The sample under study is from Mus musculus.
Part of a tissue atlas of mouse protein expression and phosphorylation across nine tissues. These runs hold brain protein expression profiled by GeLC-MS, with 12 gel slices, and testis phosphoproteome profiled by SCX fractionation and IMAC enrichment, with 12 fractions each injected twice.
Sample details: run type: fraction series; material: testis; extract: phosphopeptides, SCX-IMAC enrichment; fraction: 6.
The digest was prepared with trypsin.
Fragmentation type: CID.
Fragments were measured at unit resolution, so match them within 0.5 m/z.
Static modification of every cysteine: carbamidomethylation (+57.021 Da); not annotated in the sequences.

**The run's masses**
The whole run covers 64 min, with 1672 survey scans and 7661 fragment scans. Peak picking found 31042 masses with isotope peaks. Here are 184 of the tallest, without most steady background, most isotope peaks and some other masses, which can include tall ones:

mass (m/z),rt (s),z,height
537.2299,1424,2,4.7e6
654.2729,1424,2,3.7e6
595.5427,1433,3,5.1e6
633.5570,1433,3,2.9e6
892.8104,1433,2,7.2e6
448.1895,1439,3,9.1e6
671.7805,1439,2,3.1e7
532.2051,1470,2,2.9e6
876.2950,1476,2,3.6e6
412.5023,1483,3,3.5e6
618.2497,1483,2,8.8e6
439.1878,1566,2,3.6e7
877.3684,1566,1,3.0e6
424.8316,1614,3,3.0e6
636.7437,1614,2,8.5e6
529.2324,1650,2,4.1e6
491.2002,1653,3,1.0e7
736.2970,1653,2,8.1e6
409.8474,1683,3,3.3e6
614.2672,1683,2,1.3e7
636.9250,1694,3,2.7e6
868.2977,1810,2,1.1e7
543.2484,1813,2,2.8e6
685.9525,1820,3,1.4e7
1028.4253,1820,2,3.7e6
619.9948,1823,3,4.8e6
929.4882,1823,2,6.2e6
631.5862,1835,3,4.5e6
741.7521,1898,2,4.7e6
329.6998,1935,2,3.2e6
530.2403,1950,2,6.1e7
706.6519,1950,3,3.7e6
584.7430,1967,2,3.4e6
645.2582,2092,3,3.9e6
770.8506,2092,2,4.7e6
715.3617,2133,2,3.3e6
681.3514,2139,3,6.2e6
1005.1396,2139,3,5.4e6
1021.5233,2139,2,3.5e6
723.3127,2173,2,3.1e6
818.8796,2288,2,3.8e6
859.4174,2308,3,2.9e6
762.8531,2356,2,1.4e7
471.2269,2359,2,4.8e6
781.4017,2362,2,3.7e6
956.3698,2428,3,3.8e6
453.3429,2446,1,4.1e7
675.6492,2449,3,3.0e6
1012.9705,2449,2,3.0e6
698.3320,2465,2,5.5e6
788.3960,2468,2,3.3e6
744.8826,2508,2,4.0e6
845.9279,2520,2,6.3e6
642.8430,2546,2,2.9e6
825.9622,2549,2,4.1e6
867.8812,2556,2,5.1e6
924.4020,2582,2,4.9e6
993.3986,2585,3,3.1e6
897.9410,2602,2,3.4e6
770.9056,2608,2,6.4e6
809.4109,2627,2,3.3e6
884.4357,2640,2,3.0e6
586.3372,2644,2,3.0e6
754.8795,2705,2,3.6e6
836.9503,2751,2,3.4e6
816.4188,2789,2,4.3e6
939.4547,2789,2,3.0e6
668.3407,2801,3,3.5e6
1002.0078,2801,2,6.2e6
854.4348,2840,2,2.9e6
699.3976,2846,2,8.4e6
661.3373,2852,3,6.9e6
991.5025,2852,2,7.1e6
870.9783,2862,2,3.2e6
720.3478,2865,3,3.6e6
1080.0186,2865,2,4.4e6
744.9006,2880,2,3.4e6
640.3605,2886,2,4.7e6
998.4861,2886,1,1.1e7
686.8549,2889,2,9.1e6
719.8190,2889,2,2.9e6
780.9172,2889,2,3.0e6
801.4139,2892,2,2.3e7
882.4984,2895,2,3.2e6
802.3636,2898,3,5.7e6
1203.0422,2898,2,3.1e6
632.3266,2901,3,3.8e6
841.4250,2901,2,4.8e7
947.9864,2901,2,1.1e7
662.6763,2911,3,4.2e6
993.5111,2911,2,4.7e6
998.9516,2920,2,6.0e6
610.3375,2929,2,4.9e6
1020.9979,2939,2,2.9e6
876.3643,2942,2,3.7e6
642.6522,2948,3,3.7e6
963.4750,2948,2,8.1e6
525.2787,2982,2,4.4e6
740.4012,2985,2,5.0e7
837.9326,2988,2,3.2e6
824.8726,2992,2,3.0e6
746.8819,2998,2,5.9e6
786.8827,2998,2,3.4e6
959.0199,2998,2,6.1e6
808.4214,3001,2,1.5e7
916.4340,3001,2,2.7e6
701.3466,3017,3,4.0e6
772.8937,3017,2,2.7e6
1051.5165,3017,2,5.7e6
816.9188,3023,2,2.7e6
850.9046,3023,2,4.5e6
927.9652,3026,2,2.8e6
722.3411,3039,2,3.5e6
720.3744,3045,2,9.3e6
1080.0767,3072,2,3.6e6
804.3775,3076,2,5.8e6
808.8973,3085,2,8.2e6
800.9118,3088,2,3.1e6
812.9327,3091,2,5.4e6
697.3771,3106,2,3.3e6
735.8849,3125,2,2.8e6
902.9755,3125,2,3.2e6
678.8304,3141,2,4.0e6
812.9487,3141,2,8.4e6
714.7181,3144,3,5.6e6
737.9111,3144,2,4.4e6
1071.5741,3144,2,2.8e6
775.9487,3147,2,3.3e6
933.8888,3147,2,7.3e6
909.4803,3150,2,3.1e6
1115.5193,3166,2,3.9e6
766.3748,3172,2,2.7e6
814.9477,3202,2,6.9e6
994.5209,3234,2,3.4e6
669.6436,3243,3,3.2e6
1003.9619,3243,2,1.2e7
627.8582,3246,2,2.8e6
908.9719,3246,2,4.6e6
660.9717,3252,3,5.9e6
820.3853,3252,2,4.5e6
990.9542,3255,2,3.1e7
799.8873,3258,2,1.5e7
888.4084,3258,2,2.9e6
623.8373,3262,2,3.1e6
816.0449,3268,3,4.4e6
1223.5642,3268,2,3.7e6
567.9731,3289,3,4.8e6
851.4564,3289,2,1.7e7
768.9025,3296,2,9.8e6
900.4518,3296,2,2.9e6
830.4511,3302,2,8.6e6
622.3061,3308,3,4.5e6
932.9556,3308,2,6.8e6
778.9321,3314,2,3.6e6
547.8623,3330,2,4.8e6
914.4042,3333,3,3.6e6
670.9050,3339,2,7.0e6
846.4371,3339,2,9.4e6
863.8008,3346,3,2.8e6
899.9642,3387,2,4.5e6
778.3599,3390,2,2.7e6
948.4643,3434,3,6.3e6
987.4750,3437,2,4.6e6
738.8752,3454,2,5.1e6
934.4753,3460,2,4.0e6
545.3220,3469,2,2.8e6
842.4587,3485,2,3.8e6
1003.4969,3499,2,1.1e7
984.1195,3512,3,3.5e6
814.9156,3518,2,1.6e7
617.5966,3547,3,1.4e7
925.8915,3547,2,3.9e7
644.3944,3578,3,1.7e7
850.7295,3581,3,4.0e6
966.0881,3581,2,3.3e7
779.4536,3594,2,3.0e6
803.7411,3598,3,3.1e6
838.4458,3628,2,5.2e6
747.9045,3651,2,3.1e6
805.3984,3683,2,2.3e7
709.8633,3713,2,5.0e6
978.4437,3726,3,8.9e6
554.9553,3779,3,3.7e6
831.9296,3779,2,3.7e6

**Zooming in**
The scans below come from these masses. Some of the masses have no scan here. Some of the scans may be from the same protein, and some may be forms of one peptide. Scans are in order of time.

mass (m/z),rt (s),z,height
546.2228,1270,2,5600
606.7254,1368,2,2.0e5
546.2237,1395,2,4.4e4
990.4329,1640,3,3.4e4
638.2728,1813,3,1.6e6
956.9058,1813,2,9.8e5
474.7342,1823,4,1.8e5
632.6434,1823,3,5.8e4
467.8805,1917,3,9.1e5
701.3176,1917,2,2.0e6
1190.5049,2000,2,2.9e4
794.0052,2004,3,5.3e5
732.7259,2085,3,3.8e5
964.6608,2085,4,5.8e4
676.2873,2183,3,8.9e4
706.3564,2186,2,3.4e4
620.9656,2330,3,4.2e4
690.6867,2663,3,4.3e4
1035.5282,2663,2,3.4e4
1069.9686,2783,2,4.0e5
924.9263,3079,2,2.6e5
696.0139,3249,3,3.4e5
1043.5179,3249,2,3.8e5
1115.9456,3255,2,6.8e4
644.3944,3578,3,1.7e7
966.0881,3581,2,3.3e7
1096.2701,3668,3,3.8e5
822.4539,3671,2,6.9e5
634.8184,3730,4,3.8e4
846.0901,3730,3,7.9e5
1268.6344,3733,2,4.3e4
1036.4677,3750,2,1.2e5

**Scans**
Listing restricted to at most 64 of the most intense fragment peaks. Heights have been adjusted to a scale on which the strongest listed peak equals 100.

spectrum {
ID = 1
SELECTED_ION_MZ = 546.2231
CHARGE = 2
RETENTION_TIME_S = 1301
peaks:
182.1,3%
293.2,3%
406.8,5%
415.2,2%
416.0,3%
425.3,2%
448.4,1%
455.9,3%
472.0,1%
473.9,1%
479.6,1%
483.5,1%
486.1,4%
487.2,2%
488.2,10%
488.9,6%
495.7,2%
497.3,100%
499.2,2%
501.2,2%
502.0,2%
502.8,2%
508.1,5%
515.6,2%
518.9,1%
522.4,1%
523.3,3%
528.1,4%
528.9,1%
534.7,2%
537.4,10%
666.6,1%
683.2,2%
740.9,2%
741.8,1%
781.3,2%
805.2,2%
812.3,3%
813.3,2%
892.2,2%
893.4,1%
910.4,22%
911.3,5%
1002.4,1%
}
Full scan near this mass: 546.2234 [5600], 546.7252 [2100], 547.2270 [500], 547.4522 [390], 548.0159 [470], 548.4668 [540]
Possible identities:
#1 KASQAS[+79.9663]QEY, probability 99%
From: Histone H2AX (H2ax, P27661)
Fragment assignments: 293.2 [y(2)-H2O] | 406.8 [b(8)-H3PO4²⁺] | 415.2 [b(4)] | 486.1 [b(5)] | 497.3 [p-H3PO4²⁺] | 508.1 [y(4)-H3PO4] | 537.4 [p-H2O²⁺] | 683.2 [b(7)-H3PO4] | 805.2 [y(6)] | 812.3 [b(8)-H3PO4] | 813.3 [b(8)-H3PO4 iso1] | 910.4 [b(8)] | 911.3 [b(8) iso1]

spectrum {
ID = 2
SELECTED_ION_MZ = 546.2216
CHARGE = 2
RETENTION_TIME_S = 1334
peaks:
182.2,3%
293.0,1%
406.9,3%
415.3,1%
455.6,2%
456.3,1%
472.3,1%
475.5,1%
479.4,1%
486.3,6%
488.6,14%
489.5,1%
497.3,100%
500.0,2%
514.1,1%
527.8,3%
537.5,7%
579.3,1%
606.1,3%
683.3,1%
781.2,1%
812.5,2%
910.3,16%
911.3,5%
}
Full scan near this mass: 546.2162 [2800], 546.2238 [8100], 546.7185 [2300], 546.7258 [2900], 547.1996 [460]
Possible identities:
#1 KASQAS[+79.9663]QEY, probability 99%
From: Histone H2AX (H2ax, P27661)
Fragment assignments: 406.9 [b(8)-H3PO4²⁺] | 486.3 [b(5)] | 497.3 [p-H3PO4²⁺] | 537.5 [p-H2O²⁺] | 579.3 [y(5)-H3PO4] | 606.1 [y(4)] | 683.3 [b(7)-H3PO4] | 812.5 [b(8)-H3PO4] | 910.3 [b(8)] | 911.3 [b(8) iso1]

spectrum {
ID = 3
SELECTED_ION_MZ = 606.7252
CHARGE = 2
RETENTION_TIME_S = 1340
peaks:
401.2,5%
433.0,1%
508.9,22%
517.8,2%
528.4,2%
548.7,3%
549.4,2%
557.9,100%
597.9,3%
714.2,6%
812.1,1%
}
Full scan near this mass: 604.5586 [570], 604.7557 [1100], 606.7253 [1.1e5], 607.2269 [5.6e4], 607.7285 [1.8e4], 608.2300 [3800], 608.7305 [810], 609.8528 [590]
Possible identities:
#1 SYRS[+79.9663]AS[+79.9663]PER, probability 40%
#2 S[+79.9663]YRSAS[+79.9663]PER, probability 35%
#3 SY[+79.9663]RSAS[+79.9663]PER, probability 10%
#4 S[+79.9663]YRS[+79.9663]ASPER, probability 5%
From: Zinc finger protein 638 (Znf638, Q61464)
Fragment assignments, taking the likeliest candidate: 401.2 [y(3)] | 557.9 [p-H3PO4²⁺] | 597.9 [p-H2O²⁺] | 714.2 [b(6)-H3PO4]

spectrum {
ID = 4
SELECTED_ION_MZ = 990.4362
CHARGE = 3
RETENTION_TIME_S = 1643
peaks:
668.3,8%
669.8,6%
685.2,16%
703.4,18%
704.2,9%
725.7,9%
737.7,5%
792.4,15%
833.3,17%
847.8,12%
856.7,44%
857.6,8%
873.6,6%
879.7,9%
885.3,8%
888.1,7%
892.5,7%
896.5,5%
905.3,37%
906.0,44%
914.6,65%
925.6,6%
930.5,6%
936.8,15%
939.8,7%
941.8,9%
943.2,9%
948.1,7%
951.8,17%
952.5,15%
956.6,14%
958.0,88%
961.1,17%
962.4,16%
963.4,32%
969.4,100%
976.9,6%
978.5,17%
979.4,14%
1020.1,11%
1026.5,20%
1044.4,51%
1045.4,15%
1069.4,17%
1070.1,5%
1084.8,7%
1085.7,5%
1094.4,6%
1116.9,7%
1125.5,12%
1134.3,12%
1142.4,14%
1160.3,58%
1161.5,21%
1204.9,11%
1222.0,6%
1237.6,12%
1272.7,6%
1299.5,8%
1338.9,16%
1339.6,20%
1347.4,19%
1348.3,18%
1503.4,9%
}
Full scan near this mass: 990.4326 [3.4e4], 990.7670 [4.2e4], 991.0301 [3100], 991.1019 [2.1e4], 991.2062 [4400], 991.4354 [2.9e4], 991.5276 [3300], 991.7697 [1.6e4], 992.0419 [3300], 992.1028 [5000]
Possible identities:
#1 [+42.0106]-M[+15.9949]EEGGRDKT[+79.9663]PVQSQQPSATTPSGADEK, probability 90%
From: 26S proteasome non-ATPase regulatory subunit 2 (Psmd2, Q8VDM4)
Fragment assignments: 669.8 [b(11)²⁺] | 685.2 [y(7)-H2O or b(12)-H3PO4²⁺] | 703.4 [y(7)] | 704.2 [y(7) iso1] | 792.4 [b(14)-H3PO4²⁺] | 833.3 [b(7)] | 856.7 [b(15)-H3PO4²⁺] | 896.5 [b(15)-H2O²⁺] | 905.3 [y(9) or b(15)²⁺] | 914.6 [y(18)²⁺] | 941.8 [b(26)³⁺] | 958.0 [p-H3PO4³⁺] | 1020.1 [y(20)-H3PO4²⁺] | 1044.4 [b(9)-H3PO4] | 1045.4 [b(9)-H3PO4 iso1] | 1069.4 [y(20)²⁺] | 1084.8 [b(20)-H3PO4²⁺] | 1134.3 [b(20)²⁺] | 1142.4 [b(9)] | 1160.3 [y(12)] | 1204.9 [y(22)²⁺] | 1347.4 [b(25)²⁺] | 1503.4 [y(15)]

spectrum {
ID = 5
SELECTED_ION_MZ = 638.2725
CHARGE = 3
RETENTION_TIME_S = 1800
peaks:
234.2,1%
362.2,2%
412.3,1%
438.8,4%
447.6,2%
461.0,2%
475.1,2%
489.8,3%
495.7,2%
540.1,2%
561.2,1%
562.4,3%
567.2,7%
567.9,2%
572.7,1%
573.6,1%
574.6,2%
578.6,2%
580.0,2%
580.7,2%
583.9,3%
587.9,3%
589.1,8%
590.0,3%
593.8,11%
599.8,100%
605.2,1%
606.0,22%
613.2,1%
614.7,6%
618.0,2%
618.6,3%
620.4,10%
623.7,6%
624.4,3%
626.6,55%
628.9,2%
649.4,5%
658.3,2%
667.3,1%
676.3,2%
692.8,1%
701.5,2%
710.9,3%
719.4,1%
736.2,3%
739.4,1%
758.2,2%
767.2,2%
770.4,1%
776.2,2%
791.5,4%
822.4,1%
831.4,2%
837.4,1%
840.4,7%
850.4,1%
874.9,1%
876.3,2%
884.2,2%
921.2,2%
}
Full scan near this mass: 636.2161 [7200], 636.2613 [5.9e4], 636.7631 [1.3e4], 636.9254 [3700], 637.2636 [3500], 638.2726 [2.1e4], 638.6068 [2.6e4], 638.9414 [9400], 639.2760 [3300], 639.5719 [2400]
Possible identities:
#1 RAQS[+79.9663]TDS[+79.9663]LGTSSSLQSK, probability 65%
#2 RAQST[+79.9663]DS[+79.9663]LGTSSSLQSK, probability 20%
#3 RAQS[+79.9663]T[+79.9663]DSLGTSSSLQSK, probability 5%
From: Rab GTPase-binding effector protein 1 (Rabep1, O35551)
Fragment assignments, taking the likeliest candidate: 362.2 [y(3)] | 475.1 [y(4)] | 489.8 [b(9)-H3PO4²⁺] | 540.1 [b(10)-H3PO4²⁺] | 562.4 [y(5)] | 583.9 [b(11)-H3PO4²⁺] | 587.9 [y(11)²⁺] | 589.1 [b(10)²⁺] | 606.0 [p-H3PO4³⁺] | 649.4 [y(6)] | 791.5 [b(15)-H3PO4²⁺] | 840.4 [b(15)²⁺]

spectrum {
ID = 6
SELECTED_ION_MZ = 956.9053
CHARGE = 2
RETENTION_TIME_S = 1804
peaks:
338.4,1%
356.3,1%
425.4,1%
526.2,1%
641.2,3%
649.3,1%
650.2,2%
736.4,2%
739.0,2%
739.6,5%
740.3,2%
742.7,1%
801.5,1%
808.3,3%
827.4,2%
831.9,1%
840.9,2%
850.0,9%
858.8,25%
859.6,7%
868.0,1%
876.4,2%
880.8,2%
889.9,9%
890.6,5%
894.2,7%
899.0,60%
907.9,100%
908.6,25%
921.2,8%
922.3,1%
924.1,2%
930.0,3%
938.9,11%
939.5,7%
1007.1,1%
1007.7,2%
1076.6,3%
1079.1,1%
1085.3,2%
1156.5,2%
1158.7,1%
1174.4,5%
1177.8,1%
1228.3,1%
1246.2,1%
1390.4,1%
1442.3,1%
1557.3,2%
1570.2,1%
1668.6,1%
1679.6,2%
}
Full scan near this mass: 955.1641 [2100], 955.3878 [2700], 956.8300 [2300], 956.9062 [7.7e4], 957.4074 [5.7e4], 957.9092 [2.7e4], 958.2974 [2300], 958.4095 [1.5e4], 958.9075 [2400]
Possible identities:
#1 RAQS[+79.9663]TDS[+79.9663]LGTSSSLQSK, probability 80%
#2 RAQST[+79.9663]DS[+79.9663]LGTSSSLQSK, probability 10%
#3 RAQS[+79.9663]TDSLGT[+79.9663]SSSLQSK, probability 5%
From: Rab GTPase-binding effector protein 1 (Rabep1, O35551)
Fragment assignments, taking the likeliest candidate: 526.2 [b(5)-H3PO4] | 641.2 [b(6)-H3PO4] | 649.3 [y(6)] | 736.4 [y(7)] | 739.0 [b(6)] | 808.3 [b(7)-H3PO4] | 876.4 [y(9)-H2O] | 894.2 [y(9)] | 907.9 [p-H3PO4²⁺] | 921.2 [b(8)-H3PO4] | 922.3 [b(8)-H3PO4 iso1] | 1076.6 [y(11)-H3PO4] | 1156.5 [y(11)-H2O] | 1174.4 [y(11)] | 1668.6 [b(16)-H3PO4]

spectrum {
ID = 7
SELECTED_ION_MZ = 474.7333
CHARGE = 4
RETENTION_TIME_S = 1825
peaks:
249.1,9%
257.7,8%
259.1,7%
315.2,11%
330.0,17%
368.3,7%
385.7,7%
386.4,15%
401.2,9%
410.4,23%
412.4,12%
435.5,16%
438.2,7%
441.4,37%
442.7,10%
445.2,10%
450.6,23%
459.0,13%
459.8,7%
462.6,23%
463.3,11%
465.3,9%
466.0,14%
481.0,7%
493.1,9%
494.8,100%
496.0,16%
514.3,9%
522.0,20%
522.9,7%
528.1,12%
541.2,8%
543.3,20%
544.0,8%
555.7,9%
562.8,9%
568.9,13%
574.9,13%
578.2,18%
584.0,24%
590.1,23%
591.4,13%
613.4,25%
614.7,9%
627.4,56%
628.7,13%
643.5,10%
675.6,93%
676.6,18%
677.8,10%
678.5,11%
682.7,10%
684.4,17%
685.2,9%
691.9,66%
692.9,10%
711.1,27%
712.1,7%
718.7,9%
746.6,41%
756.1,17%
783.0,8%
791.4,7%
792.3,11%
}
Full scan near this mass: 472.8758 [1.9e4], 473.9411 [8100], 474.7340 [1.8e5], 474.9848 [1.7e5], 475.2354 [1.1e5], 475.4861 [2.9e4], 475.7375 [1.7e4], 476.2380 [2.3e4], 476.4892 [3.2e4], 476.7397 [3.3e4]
Possible identities:
#1 S[+79.9663]EAAPAAPAAAPPAEKAPAK, probability 90%
From: Histone H1.2 (H1-2, P15864)
Fragment assignments: 315.2 [y(3)] | 386.4 [y(4)] | 410.4 [b(10)-H3PO4²⁺] | 438.2 [b(5)-H3PO4] | 494.8 [b(11)²⁺] | 514.3 [y(5)] | 543.3 [b(12)²⁺ or b(13)-H3PO4²⁺] | 627.4 [b(14)²⁺] | 643.5 [y(6)] | 691.9 [b(15)²⁺] | 756.1 [b(16)²⁺ or y(17)-H2O²⁺]

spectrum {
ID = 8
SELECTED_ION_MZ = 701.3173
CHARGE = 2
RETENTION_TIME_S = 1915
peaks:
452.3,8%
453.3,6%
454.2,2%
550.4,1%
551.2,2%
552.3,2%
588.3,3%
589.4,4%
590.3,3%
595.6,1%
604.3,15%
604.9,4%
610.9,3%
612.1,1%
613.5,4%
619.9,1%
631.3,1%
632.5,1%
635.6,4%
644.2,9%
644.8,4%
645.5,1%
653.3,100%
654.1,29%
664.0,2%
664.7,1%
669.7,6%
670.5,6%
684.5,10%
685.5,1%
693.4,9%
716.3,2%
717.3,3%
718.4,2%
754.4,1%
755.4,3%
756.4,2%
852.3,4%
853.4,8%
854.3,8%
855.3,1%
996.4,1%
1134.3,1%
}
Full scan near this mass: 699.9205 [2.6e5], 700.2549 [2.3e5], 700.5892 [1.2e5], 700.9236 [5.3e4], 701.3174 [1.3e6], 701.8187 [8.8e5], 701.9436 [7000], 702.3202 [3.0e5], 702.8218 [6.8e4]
Possible identities:
#1 LRLS[+79.9663]PS[+79.9663]PTSQR, probability 85%
#2 LRLS[+79.9663]PSPTS[+79.9663]QR, probability 5%
From: Prelamin-A/C (Lmna, P48678)
Fragment assignments, taking the likeliest candidate: 452.3 [b(4)-H3PO4] | 588.3 [y(5)] | 644.8 [y(10)²⁺] | 754.4 [y(7)-H3PO4] | 755.4 [y(6)] | 852.3 [y(7)]

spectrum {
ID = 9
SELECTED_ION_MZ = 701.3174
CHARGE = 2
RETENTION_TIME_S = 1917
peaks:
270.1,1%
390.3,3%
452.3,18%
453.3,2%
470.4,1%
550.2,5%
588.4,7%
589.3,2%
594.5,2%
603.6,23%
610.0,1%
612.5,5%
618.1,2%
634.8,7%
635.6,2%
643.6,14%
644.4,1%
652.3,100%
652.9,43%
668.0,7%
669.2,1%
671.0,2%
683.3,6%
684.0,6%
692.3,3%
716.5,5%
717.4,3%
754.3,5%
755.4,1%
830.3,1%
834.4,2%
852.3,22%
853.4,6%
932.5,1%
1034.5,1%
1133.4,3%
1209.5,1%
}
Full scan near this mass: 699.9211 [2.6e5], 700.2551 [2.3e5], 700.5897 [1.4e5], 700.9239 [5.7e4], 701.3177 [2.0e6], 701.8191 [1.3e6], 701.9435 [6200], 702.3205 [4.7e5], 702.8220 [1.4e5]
Possible identities:
#1 LRLS[+79.9663]PS[+79.9663]PTSQR, probability 90%
#2 LRLS[+79.9663]PSPTS[+79.9663]QR, probability 5%
From: Prelamin-A/C (Lmna, P48678)
Fragment assignments, taking the likeliest candidate: 390.3 [y(3)] | 452.3 [b(4)-H3PO4] | 453.3 [b(4)-H3PO4 iso1] | 550.2 [b(4)] | 588.4 [y(5)] | 589.3 [y(5) iso1] | 652.3 [p-H3PO4²⁺] | 692.3 [p-H2O²⁺] | 716.5 [b(6)-H3PO4] | 754.3 [y(7)-H3PO4] | 755.4 [y(7)-H3PO4 iso1] | 852.3 [y(7)] | 853.4 [y(7) iso1] | 1034.5 [y(9)-H3PO4]

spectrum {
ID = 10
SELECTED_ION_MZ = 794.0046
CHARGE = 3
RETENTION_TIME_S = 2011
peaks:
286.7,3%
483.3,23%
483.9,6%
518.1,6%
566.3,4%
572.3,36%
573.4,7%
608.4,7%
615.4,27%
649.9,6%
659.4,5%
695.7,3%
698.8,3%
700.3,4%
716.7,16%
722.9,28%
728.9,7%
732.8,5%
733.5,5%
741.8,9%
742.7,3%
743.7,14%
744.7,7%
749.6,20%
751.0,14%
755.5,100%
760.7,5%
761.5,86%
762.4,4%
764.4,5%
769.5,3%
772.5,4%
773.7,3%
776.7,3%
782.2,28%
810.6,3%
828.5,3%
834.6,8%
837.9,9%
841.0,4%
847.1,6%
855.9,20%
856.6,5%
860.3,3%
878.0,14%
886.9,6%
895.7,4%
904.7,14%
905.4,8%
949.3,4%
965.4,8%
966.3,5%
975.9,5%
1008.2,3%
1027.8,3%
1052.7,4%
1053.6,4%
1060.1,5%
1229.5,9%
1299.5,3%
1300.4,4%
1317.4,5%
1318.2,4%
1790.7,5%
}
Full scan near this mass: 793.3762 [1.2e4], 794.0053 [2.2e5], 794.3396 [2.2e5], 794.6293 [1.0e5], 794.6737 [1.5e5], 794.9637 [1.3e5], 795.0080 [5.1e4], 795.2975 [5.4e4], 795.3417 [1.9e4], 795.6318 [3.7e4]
Possible identities:
#1 EHYPVSSPSS[+79.9663]PS[+79.9663]PPAQPGGVSR, probability 85%
#2 EHYPVSS[+79.9663]PSSPS[+79.9663]PPAQPGGVSR, probability 10%
From: Ankyrin repeat domain-containing protein 17 (Ankrd17, Q99NH0)
Fragment assignments, taking the likeliest candidate: 286.7 [y(6)²⁺] | 483.3 [y(10)²⁺] | 566.3 [y(12)-H3PO4²⁺] | 572.3 [y(6)] | 573.4 [y(6) iso1] | 608.4 [b(5)-H2O] | 615.4 [y(12)²⁺] | 649.9 [y(13)-H3PO4²⁺] | 659.4 [b(12)-H3PO4²⁺] | 698.8 [y(13)²⁺] | 700.3 [y(7)] | 741.8 [y(15)-H3PO4²⁺] | 751.0 [y(21)³⁺] | 761.5 [p-H3PO4³⁺] | 834.6 [y(16)²⁺] | 841.0 [b(15)²⁺] | 855.9 [b(16)-H3PO4²⁺] | 878.0 [y(17)²⁺] | 904.7 [b(17)-H3PO4²⁺ or b(16)²⁺] | 965.4 [y(10)] | 975.9 [y(19)²⁺] | 1060.1 [b(20)²⁺] | 1229.5 [y(12)] | 1317.4 [b(12)-H3PO4] | 1318.2 [b(12)-H3PO4 iso1] | 1790.7 [b(16)-H2O]

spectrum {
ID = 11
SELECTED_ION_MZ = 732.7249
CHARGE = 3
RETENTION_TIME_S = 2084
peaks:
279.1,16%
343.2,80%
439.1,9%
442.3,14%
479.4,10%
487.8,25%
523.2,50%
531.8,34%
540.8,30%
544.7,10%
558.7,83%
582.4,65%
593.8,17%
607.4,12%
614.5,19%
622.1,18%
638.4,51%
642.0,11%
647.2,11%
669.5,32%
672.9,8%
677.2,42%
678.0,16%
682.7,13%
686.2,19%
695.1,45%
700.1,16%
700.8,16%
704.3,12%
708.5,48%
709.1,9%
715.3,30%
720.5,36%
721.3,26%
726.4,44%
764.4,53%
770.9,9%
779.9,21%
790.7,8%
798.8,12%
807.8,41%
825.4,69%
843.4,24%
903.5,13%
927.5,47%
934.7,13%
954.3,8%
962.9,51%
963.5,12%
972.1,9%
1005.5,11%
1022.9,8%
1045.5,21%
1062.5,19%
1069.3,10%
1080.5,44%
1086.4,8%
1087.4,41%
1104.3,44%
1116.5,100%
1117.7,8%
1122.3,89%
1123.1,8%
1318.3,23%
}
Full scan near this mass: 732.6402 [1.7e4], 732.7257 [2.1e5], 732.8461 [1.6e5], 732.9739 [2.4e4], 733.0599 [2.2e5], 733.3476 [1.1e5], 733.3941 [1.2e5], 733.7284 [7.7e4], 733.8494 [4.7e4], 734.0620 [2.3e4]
Possible identities:
#1 [+43.0058]-RAPAAQPPAAAAPSAVGSPAAAPR, probability 60%
From: Coiled-coil-helix-coiled-coil-helix domain-containing protein 2 (Chchd2, Q9D1L0), if the peptide is right
Fragment assignments: 343.2 [y(3)] | 439.1 [b(4)] | 487.8 [b(10)²⁺] | 523.2 [b(11)²⁺] | 540.8 [y(12)²⁺] | 558.7 [b(12)²⁺] | 582.4 [y(6)] | 607.4 [b(13)²⁺] | 638.4 [b(6)] | 642.0 [b(14)-H2O²⁺] | 647.2 [y(15)²⁺] | 669.5 [y(7)] | 682.7 [y(16)²⁺] | 686.2 [b(15)²⁺] | 726.4 [y(8)] | 764.4 [b(17)²⁺] | 779.9 [y(18)²⁺] | 807.8 [b(18)²⁺] | 825.4 [y(9)] | 903.5 [b(9)] | 927.5 [b(21)²⁺] | 1045.5 [b(11)] | 1080.5 [y(12)] | 1116.5 [b(12)] | 1117.7 [b(12) iso1]

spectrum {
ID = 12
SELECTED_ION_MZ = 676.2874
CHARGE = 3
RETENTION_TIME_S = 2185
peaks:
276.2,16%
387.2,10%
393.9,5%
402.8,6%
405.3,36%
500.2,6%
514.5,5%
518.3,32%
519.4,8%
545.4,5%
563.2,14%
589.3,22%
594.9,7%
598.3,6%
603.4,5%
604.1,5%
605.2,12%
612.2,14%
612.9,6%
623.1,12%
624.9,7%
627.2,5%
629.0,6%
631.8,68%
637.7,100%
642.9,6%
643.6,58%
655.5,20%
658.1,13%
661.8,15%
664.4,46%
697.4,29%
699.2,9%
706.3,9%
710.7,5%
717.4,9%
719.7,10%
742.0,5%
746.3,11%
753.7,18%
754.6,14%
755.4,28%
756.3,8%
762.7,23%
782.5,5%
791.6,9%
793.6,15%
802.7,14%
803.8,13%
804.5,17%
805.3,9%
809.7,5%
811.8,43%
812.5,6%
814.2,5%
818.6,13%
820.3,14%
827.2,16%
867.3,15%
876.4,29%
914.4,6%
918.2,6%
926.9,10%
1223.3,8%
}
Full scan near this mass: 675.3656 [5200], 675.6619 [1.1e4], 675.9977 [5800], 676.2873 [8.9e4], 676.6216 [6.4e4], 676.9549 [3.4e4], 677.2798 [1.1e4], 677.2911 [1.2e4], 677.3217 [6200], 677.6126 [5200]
Possible identities:
#1 SRS[+79.9663]QSSTS[+79.9663]LESQALETR, probability 20%
#2 SRSQS[+79.9663]STS[+79.9663]LESQALETR, probability 20%
#3 SRSQSS[+79.9663]TS[+79.9663]LESQALETR, probability 15%
#4 S[+79.9663]RSQSSTS[+79.9663]LESQALETR, probability 15%
From: SH3 domain-binding protein 5 (Sh3bp5, Q9Z131), if the peptide is right
Fragment assignments, taking the likeliest candidate: 276.2 [y(2)] | 387.2 [y(3)-H2O] | 402.8 [y(7)²⁺] | 405.3 [y(3)] | 500.2 [y(4)-H2O] | 518.3 [y(4)] | 519.4 [y(4) iso1] | 563.2 [b(10)-H3PO4²⁺] | 589.3 [y(5)] | 603.4 [b(10)-H2O²⁺] | 612.2 [b(10)²⁺] | 643.6 [p-H3PO4³⁺] | 658.1 [y(11)²⁺] | 706.3 [b(13)-H3PO4²⁺] | 717.4 [y(6)] | 719.7 [b(12)²⁺] | 746.3 [b(13)-H2O²⁺] | 755.4 [b(13)²⁺] | 804.5 [y(7)] | 805.3 [y(7) iso1] | 811.8 [b(14)²⁺] | 867.3 [b(15)-H2O²⁺] | 876.4 [b(15)²⁺] | 926.9 [b(16)²⁺]

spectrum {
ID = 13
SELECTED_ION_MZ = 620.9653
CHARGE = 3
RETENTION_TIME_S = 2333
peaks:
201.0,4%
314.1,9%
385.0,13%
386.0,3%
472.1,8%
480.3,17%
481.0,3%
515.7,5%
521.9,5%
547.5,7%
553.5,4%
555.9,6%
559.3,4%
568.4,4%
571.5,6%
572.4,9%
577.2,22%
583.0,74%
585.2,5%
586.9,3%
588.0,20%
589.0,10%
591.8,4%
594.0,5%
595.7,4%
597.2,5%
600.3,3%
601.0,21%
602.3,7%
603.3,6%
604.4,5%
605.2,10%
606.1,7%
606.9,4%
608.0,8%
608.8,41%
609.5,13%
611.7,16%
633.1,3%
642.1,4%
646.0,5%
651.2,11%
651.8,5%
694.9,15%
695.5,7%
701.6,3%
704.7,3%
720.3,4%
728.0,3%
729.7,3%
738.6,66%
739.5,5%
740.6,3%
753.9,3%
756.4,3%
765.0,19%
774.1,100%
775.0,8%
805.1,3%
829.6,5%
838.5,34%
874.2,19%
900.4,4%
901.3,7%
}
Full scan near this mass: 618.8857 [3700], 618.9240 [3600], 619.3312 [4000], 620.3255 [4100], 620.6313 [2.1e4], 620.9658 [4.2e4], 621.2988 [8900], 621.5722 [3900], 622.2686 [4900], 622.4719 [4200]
Possible identities:
#1 [+43.0058]-AAEASSTGLASCHLVESK, probability 85%
From: RING finger protein 17 (Rnf17, Q99MV7)
Fragment assignments: 480.3 [y(8)²⁺] | 572.4 [y(10)²⁺] | 583.0 [y(17)³⁺] | 601.0 [y(11)²⁺] | 651.2 [y(12)²⁺] | 694.9 [y(13)²⁺] | 738.6 [y(14)²⁺] | 765.0 [y(15)-H2O²⁺] | 774.1 [y(15)²⁺] | 838.5 [y(16)²⁺] | 874.2 [y(17)²⁺]

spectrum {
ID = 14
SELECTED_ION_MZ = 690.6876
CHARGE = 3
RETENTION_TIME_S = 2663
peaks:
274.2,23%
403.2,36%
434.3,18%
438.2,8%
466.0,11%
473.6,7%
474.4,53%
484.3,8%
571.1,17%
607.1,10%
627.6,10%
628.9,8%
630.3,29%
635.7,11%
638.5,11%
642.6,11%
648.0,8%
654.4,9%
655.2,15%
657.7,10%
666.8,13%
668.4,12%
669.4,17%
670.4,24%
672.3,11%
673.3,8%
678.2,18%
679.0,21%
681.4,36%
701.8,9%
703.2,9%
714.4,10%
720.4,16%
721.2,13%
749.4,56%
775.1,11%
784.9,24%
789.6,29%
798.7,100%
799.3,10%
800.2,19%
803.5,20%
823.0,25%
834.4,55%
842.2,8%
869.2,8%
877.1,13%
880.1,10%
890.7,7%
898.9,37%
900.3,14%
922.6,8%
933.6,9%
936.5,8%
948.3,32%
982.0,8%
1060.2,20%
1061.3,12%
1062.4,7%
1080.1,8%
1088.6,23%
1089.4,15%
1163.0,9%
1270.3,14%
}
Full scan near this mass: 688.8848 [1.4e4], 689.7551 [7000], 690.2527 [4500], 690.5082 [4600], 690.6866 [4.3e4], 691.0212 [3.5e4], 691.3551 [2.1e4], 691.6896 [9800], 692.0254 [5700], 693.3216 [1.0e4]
Possible identities:
#1 VVLGDSVDGGGADQLGGVAEVR, probability 99%
From: Guided entry of tail-anchored proteins factor CAMLG (Camlg, P49070)
Fragment assignments: 274.2 [y(2)] | 403.2 [y(3)] | 474.4 [y(4)] | 484.3 [b(5)] | 571.1 [b(6)] | 630.3 [y(6)] | 635.7 [b(14)²⁺] | 669.4 [y(7)-H2O] | 670.4 [b(7)] | 721.2 [b(16)²⁺] | 749.4 [b(17)²⁺] | 798.7 [b(18)²⁺] | 834.4 [b(19)²⁺] | 880.1 [y(19)²⁺] | 898.9 [b(20)²⁺] | 936.5 [y(20)²⁺] | 948.3 [b(21)²⁺]

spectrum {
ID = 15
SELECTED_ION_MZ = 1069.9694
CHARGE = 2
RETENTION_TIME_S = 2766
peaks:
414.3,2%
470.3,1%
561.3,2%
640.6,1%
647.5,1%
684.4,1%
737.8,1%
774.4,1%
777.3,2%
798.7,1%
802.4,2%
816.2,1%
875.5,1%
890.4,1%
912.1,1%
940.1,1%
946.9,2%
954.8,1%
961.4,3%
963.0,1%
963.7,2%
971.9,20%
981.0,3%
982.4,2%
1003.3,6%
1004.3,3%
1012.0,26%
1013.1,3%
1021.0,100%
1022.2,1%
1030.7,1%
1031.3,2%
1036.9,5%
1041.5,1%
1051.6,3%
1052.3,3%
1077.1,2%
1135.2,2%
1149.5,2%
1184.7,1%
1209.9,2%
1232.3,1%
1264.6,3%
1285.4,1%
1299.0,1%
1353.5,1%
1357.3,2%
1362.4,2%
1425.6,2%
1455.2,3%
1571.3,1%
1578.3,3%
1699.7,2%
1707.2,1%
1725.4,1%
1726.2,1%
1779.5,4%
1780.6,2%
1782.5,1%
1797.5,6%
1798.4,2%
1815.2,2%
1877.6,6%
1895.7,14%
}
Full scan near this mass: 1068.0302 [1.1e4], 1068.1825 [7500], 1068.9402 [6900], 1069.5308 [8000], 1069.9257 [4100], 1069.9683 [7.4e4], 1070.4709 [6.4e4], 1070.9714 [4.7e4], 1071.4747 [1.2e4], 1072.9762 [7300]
Possible identities: no peptide assigned

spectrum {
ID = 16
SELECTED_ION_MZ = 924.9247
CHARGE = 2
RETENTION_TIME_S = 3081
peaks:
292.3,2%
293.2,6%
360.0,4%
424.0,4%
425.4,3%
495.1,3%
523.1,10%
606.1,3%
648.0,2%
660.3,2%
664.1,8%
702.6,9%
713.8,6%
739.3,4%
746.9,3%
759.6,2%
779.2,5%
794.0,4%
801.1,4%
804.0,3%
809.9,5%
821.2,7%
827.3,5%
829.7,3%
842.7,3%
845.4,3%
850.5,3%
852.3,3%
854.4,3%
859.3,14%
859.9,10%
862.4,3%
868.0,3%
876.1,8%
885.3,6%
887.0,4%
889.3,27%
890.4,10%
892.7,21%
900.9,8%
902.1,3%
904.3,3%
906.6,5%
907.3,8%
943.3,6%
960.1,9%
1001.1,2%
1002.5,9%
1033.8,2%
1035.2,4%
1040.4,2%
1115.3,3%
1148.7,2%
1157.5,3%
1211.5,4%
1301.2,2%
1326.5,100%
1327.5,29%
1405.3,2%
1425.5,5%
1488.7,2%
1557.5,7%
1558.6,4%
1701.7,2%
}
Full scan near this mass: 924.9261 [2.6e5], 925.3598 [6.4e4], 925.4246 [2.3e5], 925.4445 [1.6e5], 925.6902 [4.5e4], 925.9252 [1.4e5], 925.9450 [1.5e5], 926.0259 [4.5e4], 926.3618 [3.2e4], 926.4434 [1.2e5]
Possible identities:
#1 YEMVPNLITQHCACI, probability 99%
From: Inhibin alpha chain (Inha, Q04997)
Fragment assignments: 424.0 [b(3)] | 495.1 [a(4)] | 523.1 [y(4) or b(4)] | 660.3 [y(5)] | 859.3 [b(14)²⁺] | 889.3 [y(7)] | 890.4 [y(7) iso1] | 943.3 [b(8)-NH3] | 1002.5 [y(8)] | 1211.5 [y(10)-H2O] | 1326.5 [y(11)] | 1327.5 [y(11) iso1] | 1425.5 [y(12)] | 1557.5 [b(13)] | 1558.6 [b(13) iso1]

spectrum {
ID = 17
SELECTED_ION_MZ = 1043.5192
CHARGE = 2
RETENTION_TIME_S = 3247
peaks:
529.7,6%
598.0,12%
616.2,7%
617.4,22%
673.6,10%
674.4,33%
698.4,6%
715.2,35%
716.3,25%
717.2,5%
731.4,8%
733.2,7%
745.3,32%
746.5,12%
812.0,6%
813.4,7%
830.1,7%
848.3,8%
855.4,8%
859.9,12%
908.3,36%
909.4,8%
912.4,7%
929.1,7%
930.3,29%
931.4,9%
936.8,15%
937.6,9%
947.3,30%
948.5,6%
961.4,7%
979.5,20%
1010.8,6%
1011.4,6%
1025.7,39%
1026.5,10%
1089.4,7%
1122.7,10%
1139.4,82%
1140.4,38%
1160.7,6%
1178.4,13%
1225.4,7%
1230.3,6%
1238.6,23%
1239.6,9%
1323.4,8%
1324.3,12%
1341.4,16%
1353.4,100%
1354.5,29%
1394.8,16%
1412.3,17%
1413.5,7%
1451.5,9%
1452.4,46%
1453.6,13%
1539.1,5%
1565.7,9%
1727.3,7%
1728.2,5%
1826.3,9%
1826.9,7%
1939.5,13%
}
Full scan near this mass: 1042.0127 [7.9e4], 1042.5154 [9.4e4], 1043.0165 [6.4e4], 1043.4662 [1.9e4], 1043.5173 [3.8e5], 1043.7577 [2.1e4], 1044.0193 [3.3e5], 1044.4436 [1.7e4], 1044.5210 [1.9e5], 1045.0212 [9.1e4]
Possible identities:
#1 SFANTLVDVCAYAGSGNVLK, probability 99%
From: 26S proteasome non-ATPase regulatory subunit 2 (Psmd2, Q8VDM4)
Fragment assignments: 616.2 [b(6)-H2O] | 617.4 [y(6)] | 674.4 [y(7)] | 715.2 [b(7)-H2O] | 733.2 [b(7)] | 745.3 [y(8)] | 746.5 [y(8) iso1] | 830.1 [b(8)-H2O] | 848.3 [b(8)] | 908.3 [y(9)] | 909.4 [y(9) iso1] | 929.1 [b(9)-H2O] | 930.3 [b(9)-NH3] | 931.4 [b(9)-NH3 iso1] | 947.3 [b(9)] | 961.4 [y(10)-H2O] | 979.5 [y(10)] | 1089.4 [b(10)-H2O] | 1139.4 [y(11)] | 1140.4 [y(11) iso1] | 1178.4 [b(11)] | 1238.6 [y(12)] | 1239.6 [y(12) iso1] | 1323.4 [b(12)-H2O] | 1324.3 [b(12)-NH3] | 1341.4 [b(12)] | 1353.4 [y(13)] | 1354.5 [y(13) iso1] | 1412.3 [b(13)] | 1451.5 [b(14)-H2O] | 1452.4 [y(14)] | 1565.7 [y(15)] | 1826.9 [b(18)]

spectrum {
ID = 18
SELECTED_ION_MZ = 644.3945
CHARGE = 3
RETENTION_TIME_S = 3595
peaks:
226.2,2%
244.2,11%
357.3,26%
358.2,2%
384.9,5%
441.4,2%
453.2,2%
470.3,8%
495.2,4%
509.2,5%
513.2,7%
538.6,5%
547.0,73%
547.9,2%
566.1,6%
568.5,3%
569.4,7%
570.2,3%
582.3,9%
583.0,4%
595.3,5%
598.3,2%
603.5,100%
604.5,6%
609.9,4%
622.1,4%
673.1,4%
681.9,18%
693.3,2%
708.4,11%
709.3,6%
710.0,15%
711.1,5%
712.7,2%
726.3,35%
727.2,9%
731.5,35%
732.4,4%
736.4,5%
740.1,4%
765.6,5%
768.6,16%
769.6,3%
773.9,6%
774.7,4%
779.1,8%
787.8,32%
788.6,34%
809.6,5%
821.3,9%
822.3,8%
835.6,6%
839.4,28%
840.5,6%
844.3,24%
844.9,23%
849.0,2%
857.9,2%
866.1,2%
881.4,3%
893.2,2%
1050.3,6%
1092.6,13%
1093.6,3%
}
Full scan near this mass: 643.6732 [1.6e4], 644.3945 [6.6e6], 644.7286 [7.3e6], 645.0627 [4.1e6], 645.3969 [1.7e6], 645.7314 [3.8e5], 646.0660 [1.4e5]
Possible identities:
#1 VTIAQGGVLPNIQAVLLPK, probability 99%
From: Histone H2AX (H2ax, P27661) (or a close relative)
Fragment assignments: 244.2 [y(2)] | 357.3 [y(3)] | 358.2 [y(3) iso1] | 441.4 [y(8)²⁺] | 470.3 [y(4)] | 495.2 [b(5)-H2O] | 513.2 [b(5)] | 547.0 [y(10)²⁺] | 569.4 [y(5)] | 582.3 [b(12)²⁺] | 603.5 [y(11)²⁺] | 681.9 [b(14)²⁺ or y(13)²⁺] | 708.4 [b(8)-H2O] | 710.0 [y(14)²⁺] | 726.3 [b(8)] | 727.2 [b(8) iso1] | 731.5 [b(15)²⁺] | 768.6 [y(7)] | 769.6 [y(7) iso1] | 773.9 [y(15)²⁺] | 787.8 [b(16)²⁺] | 809.6 [y(16)²⁺] | 821.3 [b(9)-H2O] | 839.4 [b(9)] | 840.5 [b(9) iso1] | 844.3 [b(17)²⁺] | 866.1 [y(17)²⁺] | 881.4 [y(8)] | 893.2 [b(18)²⁺] | 1092.6 [y(10)] | 1093.6 [y(10) iso1]

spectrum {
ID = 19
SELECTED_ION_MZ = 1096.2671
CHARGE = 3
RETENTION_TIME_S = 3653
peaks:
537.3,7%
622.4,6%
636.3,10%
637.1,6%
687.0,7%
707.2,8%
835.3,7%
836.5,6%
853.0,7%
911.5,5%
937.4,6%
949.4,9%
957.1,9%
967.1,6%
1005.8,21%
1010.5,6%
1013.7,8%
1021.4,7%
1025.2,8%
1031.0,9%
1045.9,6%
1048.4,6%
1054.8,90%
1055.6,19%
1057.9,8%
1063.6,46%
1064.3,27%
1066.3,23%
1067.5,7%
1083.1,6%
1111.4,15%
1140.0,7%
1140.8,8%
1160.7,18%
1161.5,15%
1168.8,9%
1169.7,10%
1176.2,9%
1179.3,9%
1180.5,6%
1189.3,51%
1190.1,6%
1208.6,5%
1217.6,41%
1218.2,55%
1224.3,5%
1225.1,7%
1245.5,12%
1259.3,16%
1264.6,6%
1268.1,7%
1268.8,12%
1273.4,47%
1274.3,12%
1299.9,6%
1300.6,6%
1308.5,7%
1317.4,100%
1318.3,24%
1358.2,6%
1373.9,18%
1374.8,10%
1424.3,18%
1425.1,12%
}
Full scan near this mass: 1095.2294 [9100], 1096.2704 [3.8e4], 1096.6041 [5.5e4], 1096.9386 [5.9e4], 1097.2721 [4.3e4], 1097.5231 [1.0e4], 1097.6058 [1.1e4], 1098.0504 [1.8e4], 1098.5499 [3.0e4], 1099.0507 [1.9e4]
Possible identities:
#1 LLGGVTIAQGGVLPNIQAVLLPKKSS[+79.9663]AT[+79.9663]VGPK, probability 35%
#2 LLGGVTIAQGGVLPNIQAVLLPKKS[+79.9663]S[+79.9663]ATVGPK, probability 30%
#3 LLGGVTIAQGGVLPNIQAVLLPKKS[+79.9663]SAT[+79.9663]VGPK, probability 20%
From: Histone H2AX (H2ax, P27661)
Fragment assignments, taking the likeliest candidate: 636.3 [b(7)-H2O] | 957.1 [y(18)-H3PO4²⁺] | 1054.8 [y(19)²⁺] | 1063.6 [p-H3PO4³⁺] | 1111.4 [y(20)²⁺] | 1160.7 [y(21)²⁺] | 1168.8 [y(23)-H3PO4²⁺] | 1189.3 [y(22)²⁺] | 1217.6 [y(23)²⁺] | 1317.4 [y(25)²⁺] | 1373.9 [y(26)²⁺] | 1424.3 [y(27)²⁺] | 1425.1 [y(28)-H3PO4²⁺]

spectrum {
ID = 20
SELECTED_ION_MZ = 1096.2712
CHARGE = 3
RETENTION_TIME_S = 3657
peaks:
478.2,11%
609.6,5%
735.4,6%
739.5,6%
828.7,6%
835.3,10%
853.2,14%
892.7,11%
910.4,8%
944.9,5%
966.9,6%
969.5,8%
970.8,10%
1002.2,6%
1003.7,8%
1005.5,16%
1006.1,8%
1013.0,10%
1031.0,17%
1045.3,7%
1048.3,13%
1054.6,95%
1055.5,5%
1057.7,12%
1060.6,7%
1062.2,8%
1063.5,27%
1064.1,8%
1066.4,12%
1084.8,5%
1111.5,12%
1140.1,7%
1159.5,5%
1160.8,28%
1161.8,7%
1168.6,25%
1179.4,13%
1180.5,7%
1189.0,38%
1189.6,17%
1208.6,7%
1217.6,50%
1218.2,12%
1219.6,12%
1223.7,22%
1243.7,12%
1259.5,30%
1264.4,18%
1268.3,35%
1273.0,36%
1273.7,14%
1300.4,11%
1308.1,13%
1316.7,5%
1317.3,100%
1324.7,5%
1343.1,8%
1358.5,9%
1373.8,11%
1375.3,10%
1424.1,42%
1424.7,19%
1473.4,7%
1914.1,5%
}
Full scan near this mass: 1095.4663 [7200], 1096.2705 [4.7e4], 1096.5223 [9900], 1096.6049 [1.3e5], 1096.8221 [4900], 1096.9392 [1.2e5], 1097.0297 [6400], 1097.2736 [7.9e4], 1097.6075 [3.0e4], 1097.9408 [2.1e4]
Possible identities:
#1 LLGGVTIAQGGVLPNIQAVLLPKKS[+79.9663]S[+79.9663]ATVGPK, probability 50%
#2 LLGGVTIAQGGVLPNIQAVLLPKKS[+79.9663]SAT[+79.9663]VGPK, probability 25%
#3 LLGGVTIAQGGVLPNIQAVLLPKKSS[+79.9663]AT[+79.9663]VGPK, probability 25%
From: Histone H2AX (H2ax, P27661)
Fragment assignments, taking the likeliest candidate: 835.3 [b(9)-H2O] | 853.2 [b(9)] | 892.7 [y(16)²⁺ or b(19)-H2O²⁺] | 910.4 [b(10)] | 1005.5 [y(19)-H3PO4²⁺ or b(21)-H2O²⁺] | 1006.1 [y(18)²⁺] | 1045.3 [y(19)-H2O²⁺] | 1054.6 [y(19)²⁺] | 1062.2 [y(20)-H3PO4²⁺] | 1066.4 [b(12)] | 1111.5 [y(21)-H3PO4²⁺ or y(20)²⁺] | 1140.1 [y(22)-H3PO4²⁺] | 1160.8 [y(21)²⁺] | 1168.6 [y(23)-H3PO4²⁺] | 1179.4 [b(13)] | 1180.5 [b(13) iso1] | 1189.0 [y(22)²⁺] | 1208.6 [y(23)-H2O²⁺] | 1217.6 [y(23)²⁺] | 1259.5 [y(11)] | 1268.3 [y(25)-H3PO4²⁺] | 1273.0 [y(24)-NH3²⁺ or y(24)-H2O²⁺] | 1308.1 [y(25)-H2O²⁺] | 1317.3 [y(25)²⁺] | 1324.7 [y(26)-H3PO4²⁺] | 1358.5 [b(26)²⁺] | 1373.8 [y(26)²⁺] | 1375.3 [y(27)-H3PO4²⁺] | 1424.1 [y(27)²⁺]

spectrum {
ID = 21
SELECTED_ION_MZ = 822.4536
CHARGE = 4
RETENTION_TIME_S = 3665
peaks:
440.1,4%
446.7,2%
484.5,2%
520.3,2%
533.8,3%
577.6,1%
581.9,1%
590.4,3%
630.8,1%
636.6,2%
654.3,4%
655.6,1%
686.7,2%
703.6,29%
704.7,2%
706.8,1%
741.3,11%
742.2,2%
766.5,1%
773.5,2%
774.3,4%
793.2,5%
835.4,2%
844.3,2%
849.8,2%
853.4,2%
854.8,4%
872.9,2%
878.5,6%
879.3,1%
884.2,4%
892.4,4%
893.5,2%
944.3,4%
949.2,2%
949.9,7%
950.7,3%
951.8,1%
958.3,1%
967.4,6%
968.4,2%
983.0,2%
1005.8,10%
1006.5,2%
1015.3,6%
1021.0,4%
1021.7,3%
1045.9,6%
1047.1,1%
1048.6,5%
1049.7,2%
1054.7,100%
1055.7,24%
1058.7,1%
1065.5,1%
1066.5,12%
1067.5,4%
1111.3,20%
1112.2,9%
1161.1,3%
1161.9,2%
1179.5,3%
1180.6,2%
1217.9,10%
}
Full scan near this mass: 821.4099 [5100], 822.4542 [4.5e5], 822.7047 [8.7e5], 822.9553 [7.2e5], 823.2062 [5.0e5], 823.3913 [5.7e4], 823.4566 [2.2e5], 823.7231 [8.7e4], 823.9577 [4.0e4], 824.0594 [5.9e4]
Possible identities:
#1 LLGGVTIAQGGVLPNIQAVLLPKKS[+79.9663]S[+79.9663]ATVGPK, probability 40%
#2 LLGGVTIAQGGVLPNIQAVLLPKKSS[+79.9663]AT[+79.9663]VGPK, probability 30%
#3 LLGGVTIAQGGVLPNIQAVLLPKKS[+79.9663]SAT[+79.9663]VGPK, probability 25%
From: Histone H2AX (H2ax, P27661)
Fragment assignments, taking the likeliest candidate: 440.1 [b(5)] | 654.3 [b(7)] | 703.6 [y(19)³⁺] | 741.3 [y(20)³⁺] | 835.4 [b(9)-H2O] | 853.4 [b(9)] | 967.4 [b(11)] | 968.4 [b(11) iso1] | 1048.6 [b(12)-H2O] | 1049.7 [b(12)-H2O iso1] | 1054.7 [y(19)²⁺] | 1066.5 [b(12)] | 1067.5 [b(12) iso1] | 1111.3 [y(20)²⁺] | 1179.5 [b(13)] | 1180.6 [b(13) iso1] | 1217.9 [y(23)²⁺]

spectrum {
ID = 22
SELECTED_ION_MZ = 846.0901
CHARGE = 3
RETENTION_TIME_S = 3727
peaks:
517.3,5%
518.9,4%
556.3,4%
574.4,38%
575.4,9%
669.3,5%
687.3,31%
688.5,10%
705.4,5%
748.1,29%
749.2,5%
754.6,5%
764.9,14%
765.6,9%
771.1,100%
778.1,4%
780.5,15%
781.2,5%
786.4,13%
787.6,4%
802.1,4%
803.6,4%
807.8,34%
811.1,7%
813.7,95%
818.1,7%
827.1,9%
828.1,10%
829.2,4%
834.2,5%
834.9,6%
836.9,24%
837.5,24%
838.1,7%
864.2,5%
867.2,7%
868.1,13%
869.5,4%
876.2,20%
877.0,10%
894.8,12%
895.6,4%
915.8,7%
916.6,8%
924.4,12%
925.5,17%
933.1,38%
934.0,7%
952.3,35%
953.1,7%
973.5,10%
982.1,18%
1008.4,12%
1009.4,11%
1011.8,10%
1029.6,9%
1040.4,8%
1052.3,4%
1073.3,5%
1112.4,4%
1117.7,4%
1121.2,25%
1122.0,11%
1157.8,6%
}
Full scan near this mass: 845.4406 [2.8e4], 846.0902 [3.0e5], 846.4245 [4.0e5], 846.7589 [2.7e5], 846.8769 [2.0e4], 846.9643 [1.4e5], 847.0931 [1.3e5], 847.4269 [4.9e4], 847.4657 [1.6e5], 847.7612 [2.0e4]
Possible identities:
#1 AGS[+79.9663]PQLDDIRVFQNEVLGTLQR, probability 99%
From: Translation initiation factor eIF2B subunit epsilon (Eif2b5, Q8CHW4)
Fragment assignments: 517.3 [y(4)] | 556.3 [y(5)-H2O] | 574.4 [y(5)] | 575.4 [y(5) iso1] | 687.3 [y(6)] | 688.5 [y(6) iso1] | 705.4 [b(13)-H3PO4²⁺] | 748.1 [y(19)³⁺] | 780.5 [y(13)²⁺] | 786.4 [y(7)] | 787.6 [y(7) iso1] | 813.7 [p-H3PO4³⁺] | 827.1 [b(15)-H3PO4²⁺] | 828.1 [y(14)-H2O²⁺] | 836.9 [y(14)²⁺] | 864.2 [b(8)] | 876.2 [b(15)²⁺ or b(16)-H3PO4²⁺] | 894.8 [y(15)²⁺] | 916.6 [b(16)-H2O²⁺] | 925.5 [b(16)²⁺] | 933.1 [b(17)-H3PO4²⁺] | 952.3 [y(16)²⁺] | 982.1 [b(17)²⁺] | 1008.4 [y(17)²⁺] | 1029.6 [y(9)] | 1117.7 [b(20)²⁺] | 1121.2 [y(19)²⁺]

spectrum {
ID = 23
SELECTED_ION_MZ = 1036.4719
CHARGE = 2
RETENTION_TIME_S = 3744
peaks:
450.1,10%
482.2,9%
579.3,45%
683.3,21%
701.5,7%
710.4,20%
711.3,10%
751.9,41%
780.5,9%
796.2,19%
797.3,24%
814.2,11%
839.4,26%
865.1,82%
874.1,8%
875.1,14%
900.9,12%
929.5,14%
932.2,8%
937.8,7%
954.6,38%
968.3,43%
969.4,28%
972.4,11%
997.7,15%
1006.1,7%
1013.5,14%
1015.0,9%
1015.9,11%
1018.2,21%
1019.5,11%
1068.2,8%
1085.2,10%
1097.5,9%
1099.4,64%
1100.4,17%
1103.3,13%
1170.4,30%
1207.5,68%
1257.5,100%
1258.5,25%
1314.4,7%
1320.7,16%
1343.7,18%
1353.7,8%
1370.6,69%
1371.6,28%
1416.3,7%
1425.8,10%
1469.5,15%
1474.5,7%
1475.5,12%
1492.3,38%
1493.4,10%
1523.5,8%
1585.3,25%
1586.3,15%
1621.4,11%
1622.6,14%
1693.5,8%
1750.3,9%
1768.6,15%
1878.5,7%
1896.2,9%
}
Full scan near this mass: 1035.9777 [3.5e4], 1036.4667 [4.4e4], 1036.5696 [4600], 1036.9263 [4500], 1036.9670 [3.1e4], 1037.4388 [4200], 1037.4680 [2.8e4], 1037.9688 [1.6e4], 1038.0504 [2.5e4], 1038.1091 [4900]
Possible identities:
#1 TLNASDVLSAMEEMEFQR isolated at M+1, probability 90%
From: DNA polymerase epsilon subunit 3 (Pole3, Q9JKP7)
Fragment assignments: 450.1 [y(3)] | 579.3 [y(4)] | 683.3 [b(7)-H2O] | 701.5 [b(7)] | 710.4 [y(5)] | 711.3 [y(5) iso1] | 796.2 [b(8)-H2O] | 797.3 [b(8)-NH3] | 814.2 [b(8)] | 839.4 [y(6)] | 968.3 [y(7)] | 969.4 [y(7) iso1] | 972.4 [b(10)] | 1099.4 [y(8)] | 1100.4 [y(8) iso1] | 1103.3 [b(11)] | 1170.4 [y(9)] | 1257.5 [y(10)] | 1258.5 [y(10) iso1] | 1353.7 [y(11)-NH3] | 1370.6 [y(11)] | 1371.6 [y(11) iso1] | 1469.5 [y(12)] | 1474.5 [b(14)-H2O] | 1475.5 [b(14)-NH3] | 1492.3 [b(14)] | 1493.4 [b(14) iso1] | 1621.4 [b(15)] | 1768.6 [b(16)]

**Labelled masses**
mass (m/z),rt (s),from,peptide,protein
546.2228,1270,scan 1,KASQAS[+79.9663]QEY,H2ax
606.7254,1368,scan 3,SYRS[+79.9663]AS[+79.9663]PER (site uncertain),Znf638
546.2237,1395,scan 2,KASQAS[+79.9663]QEY,H2ax
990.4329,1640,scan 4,[+42.0106]-M[+15.9949]EEGGRDKT[+79.9663]PVQSQQPSATTPSGADEK,Psmd2
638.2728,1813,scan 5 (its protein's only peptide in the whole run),RAQS[+79.9663]TDS[+79.9663]LGTSSSLQSK (site uncertain),Rabep1 (rests on one peptide)
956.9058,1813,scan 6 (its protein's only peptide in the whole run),RAQS[+79.9663]TDS[+79.9663]LGTSSSLQSK (site uncertain),Rabep1 (rests on one peptide)
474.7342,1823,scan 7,S[+79.9663]EAAPAAPAAAPPAEKAPAK,H1-2
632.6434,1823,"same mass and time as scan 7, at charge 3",S[+79.9663]EAAPAAPAAAPPAEKAPAK,H1-2
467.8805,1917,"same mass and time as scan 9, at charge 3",LRLS[+79.9663]PS[+79.9663]PTSQR (site uncertain),Lmna
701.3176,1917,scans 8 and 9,LRLS[+79.9663]PS[+79.9663]PTSQR (site uncertain),Lmna
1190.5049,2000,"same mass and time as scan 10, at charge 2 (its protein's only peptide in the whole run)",EHYPVSSPSS[+79.9663]PS[+79.9663]PPAQPGGVSR (site uncertain),Ankrd17 (rests on one peptide)
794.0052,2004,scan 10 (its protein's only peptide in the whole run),EHYPVSSPSS[+79.9663]PS[+79.9663]PPAQPGGVSR (site uncertain),Ankrd17 (rests on one peptide)
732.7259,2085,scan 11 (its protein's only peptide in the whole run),[+43.0058]-RAPAAQPPAAAAPSAVGSPAAAPR (uncertain),"Chchd2, if the peptide is right (rests on one peptide)"
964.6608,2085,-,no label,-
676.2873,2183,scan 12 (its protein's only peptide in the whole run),SRS[+79.9663]QSSTS[+79.9663]LESQALETR (only a guess),"Sh3bp5, if the peptide is right (rests on one peptide)"
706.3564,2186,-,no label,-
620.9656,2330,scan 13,[+43.0058]-AAEASSTGLASCHLVESK,Rnf17
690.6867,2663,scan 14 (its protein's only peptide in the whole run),VVLGDSVDGGGADQLGGVAEVR,Camlg (rests on one peptide)
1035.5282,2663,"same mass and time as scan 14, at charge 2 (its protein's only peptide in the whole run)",VVLGDSVDGGGADQLGGVAEVR,Camlg (rests on one peptide)
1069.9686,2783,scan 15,no label,-
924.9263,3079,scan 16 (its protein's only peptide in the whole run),YEMVPNLITQHCACI,Inha (rests on one peptide)
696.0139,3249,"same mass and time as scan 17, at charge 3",SFANTLVDVCAYAGSGNVLK,Psmd2
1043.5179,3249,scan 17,SFANTLVDVCAYAGSGNVLK,Psmd2
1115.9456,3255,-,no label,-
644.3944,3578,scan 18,VTIAQGGVLPNIQAVLLPK,H2ax (or a close relative)
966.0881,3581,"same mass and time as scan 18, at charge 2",VTIAQGGVLPNIQAVLLPK,H2ax (or a close relative)
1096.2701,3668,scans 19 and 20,LLGGVTIAQGGVLPNIQAVLLPKKS[+79.9663]S[+79.9663]ATVGPK (site uncertain),H2ax
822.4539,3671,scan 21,LLGGVTIAQGGVLPNIQAVLLPKKS[+79.9663]S[+79.9663]ATVGPK (site uncertain),H2ax
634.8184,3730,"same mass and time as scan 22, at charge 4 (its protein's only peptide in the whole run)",AGS[+79.9663]PQLDDIRVFQNEVLGTLQR,Eif2b5 (rests on one peptide)
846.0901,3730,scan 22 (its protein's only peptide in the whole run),AGS[+79.9663]PQLDDIRVFQNEVLGTLQR,Eif2b5 (rests on one peptide)
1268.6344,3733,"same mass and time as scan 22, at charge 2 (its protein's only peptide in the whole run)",AGS[+79.9663]PQLDDIRVFQNEVLGTLQR,Eif2b5 (rests on one peptide)
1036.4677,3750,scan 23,TLNASDVLSAMEEMEFQR isolated at M+1,Pole3

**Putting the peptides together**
- Scans 1, 2, 18, 19, 20 and 21: 3 peptides of Histone H2AX (H2ax, P27661). These scans cover residues 97-128 and 135-143 of its 143 residues. 1 of the peptides could also come from a close relative.
- Scans 4 and 17: 2 peptides of 26S proteasome non-ATPase regulatory subunit 2 (Psmd2, Q8VDM4). These scans cover residues 1-27 and 589-608 of its 908 residues.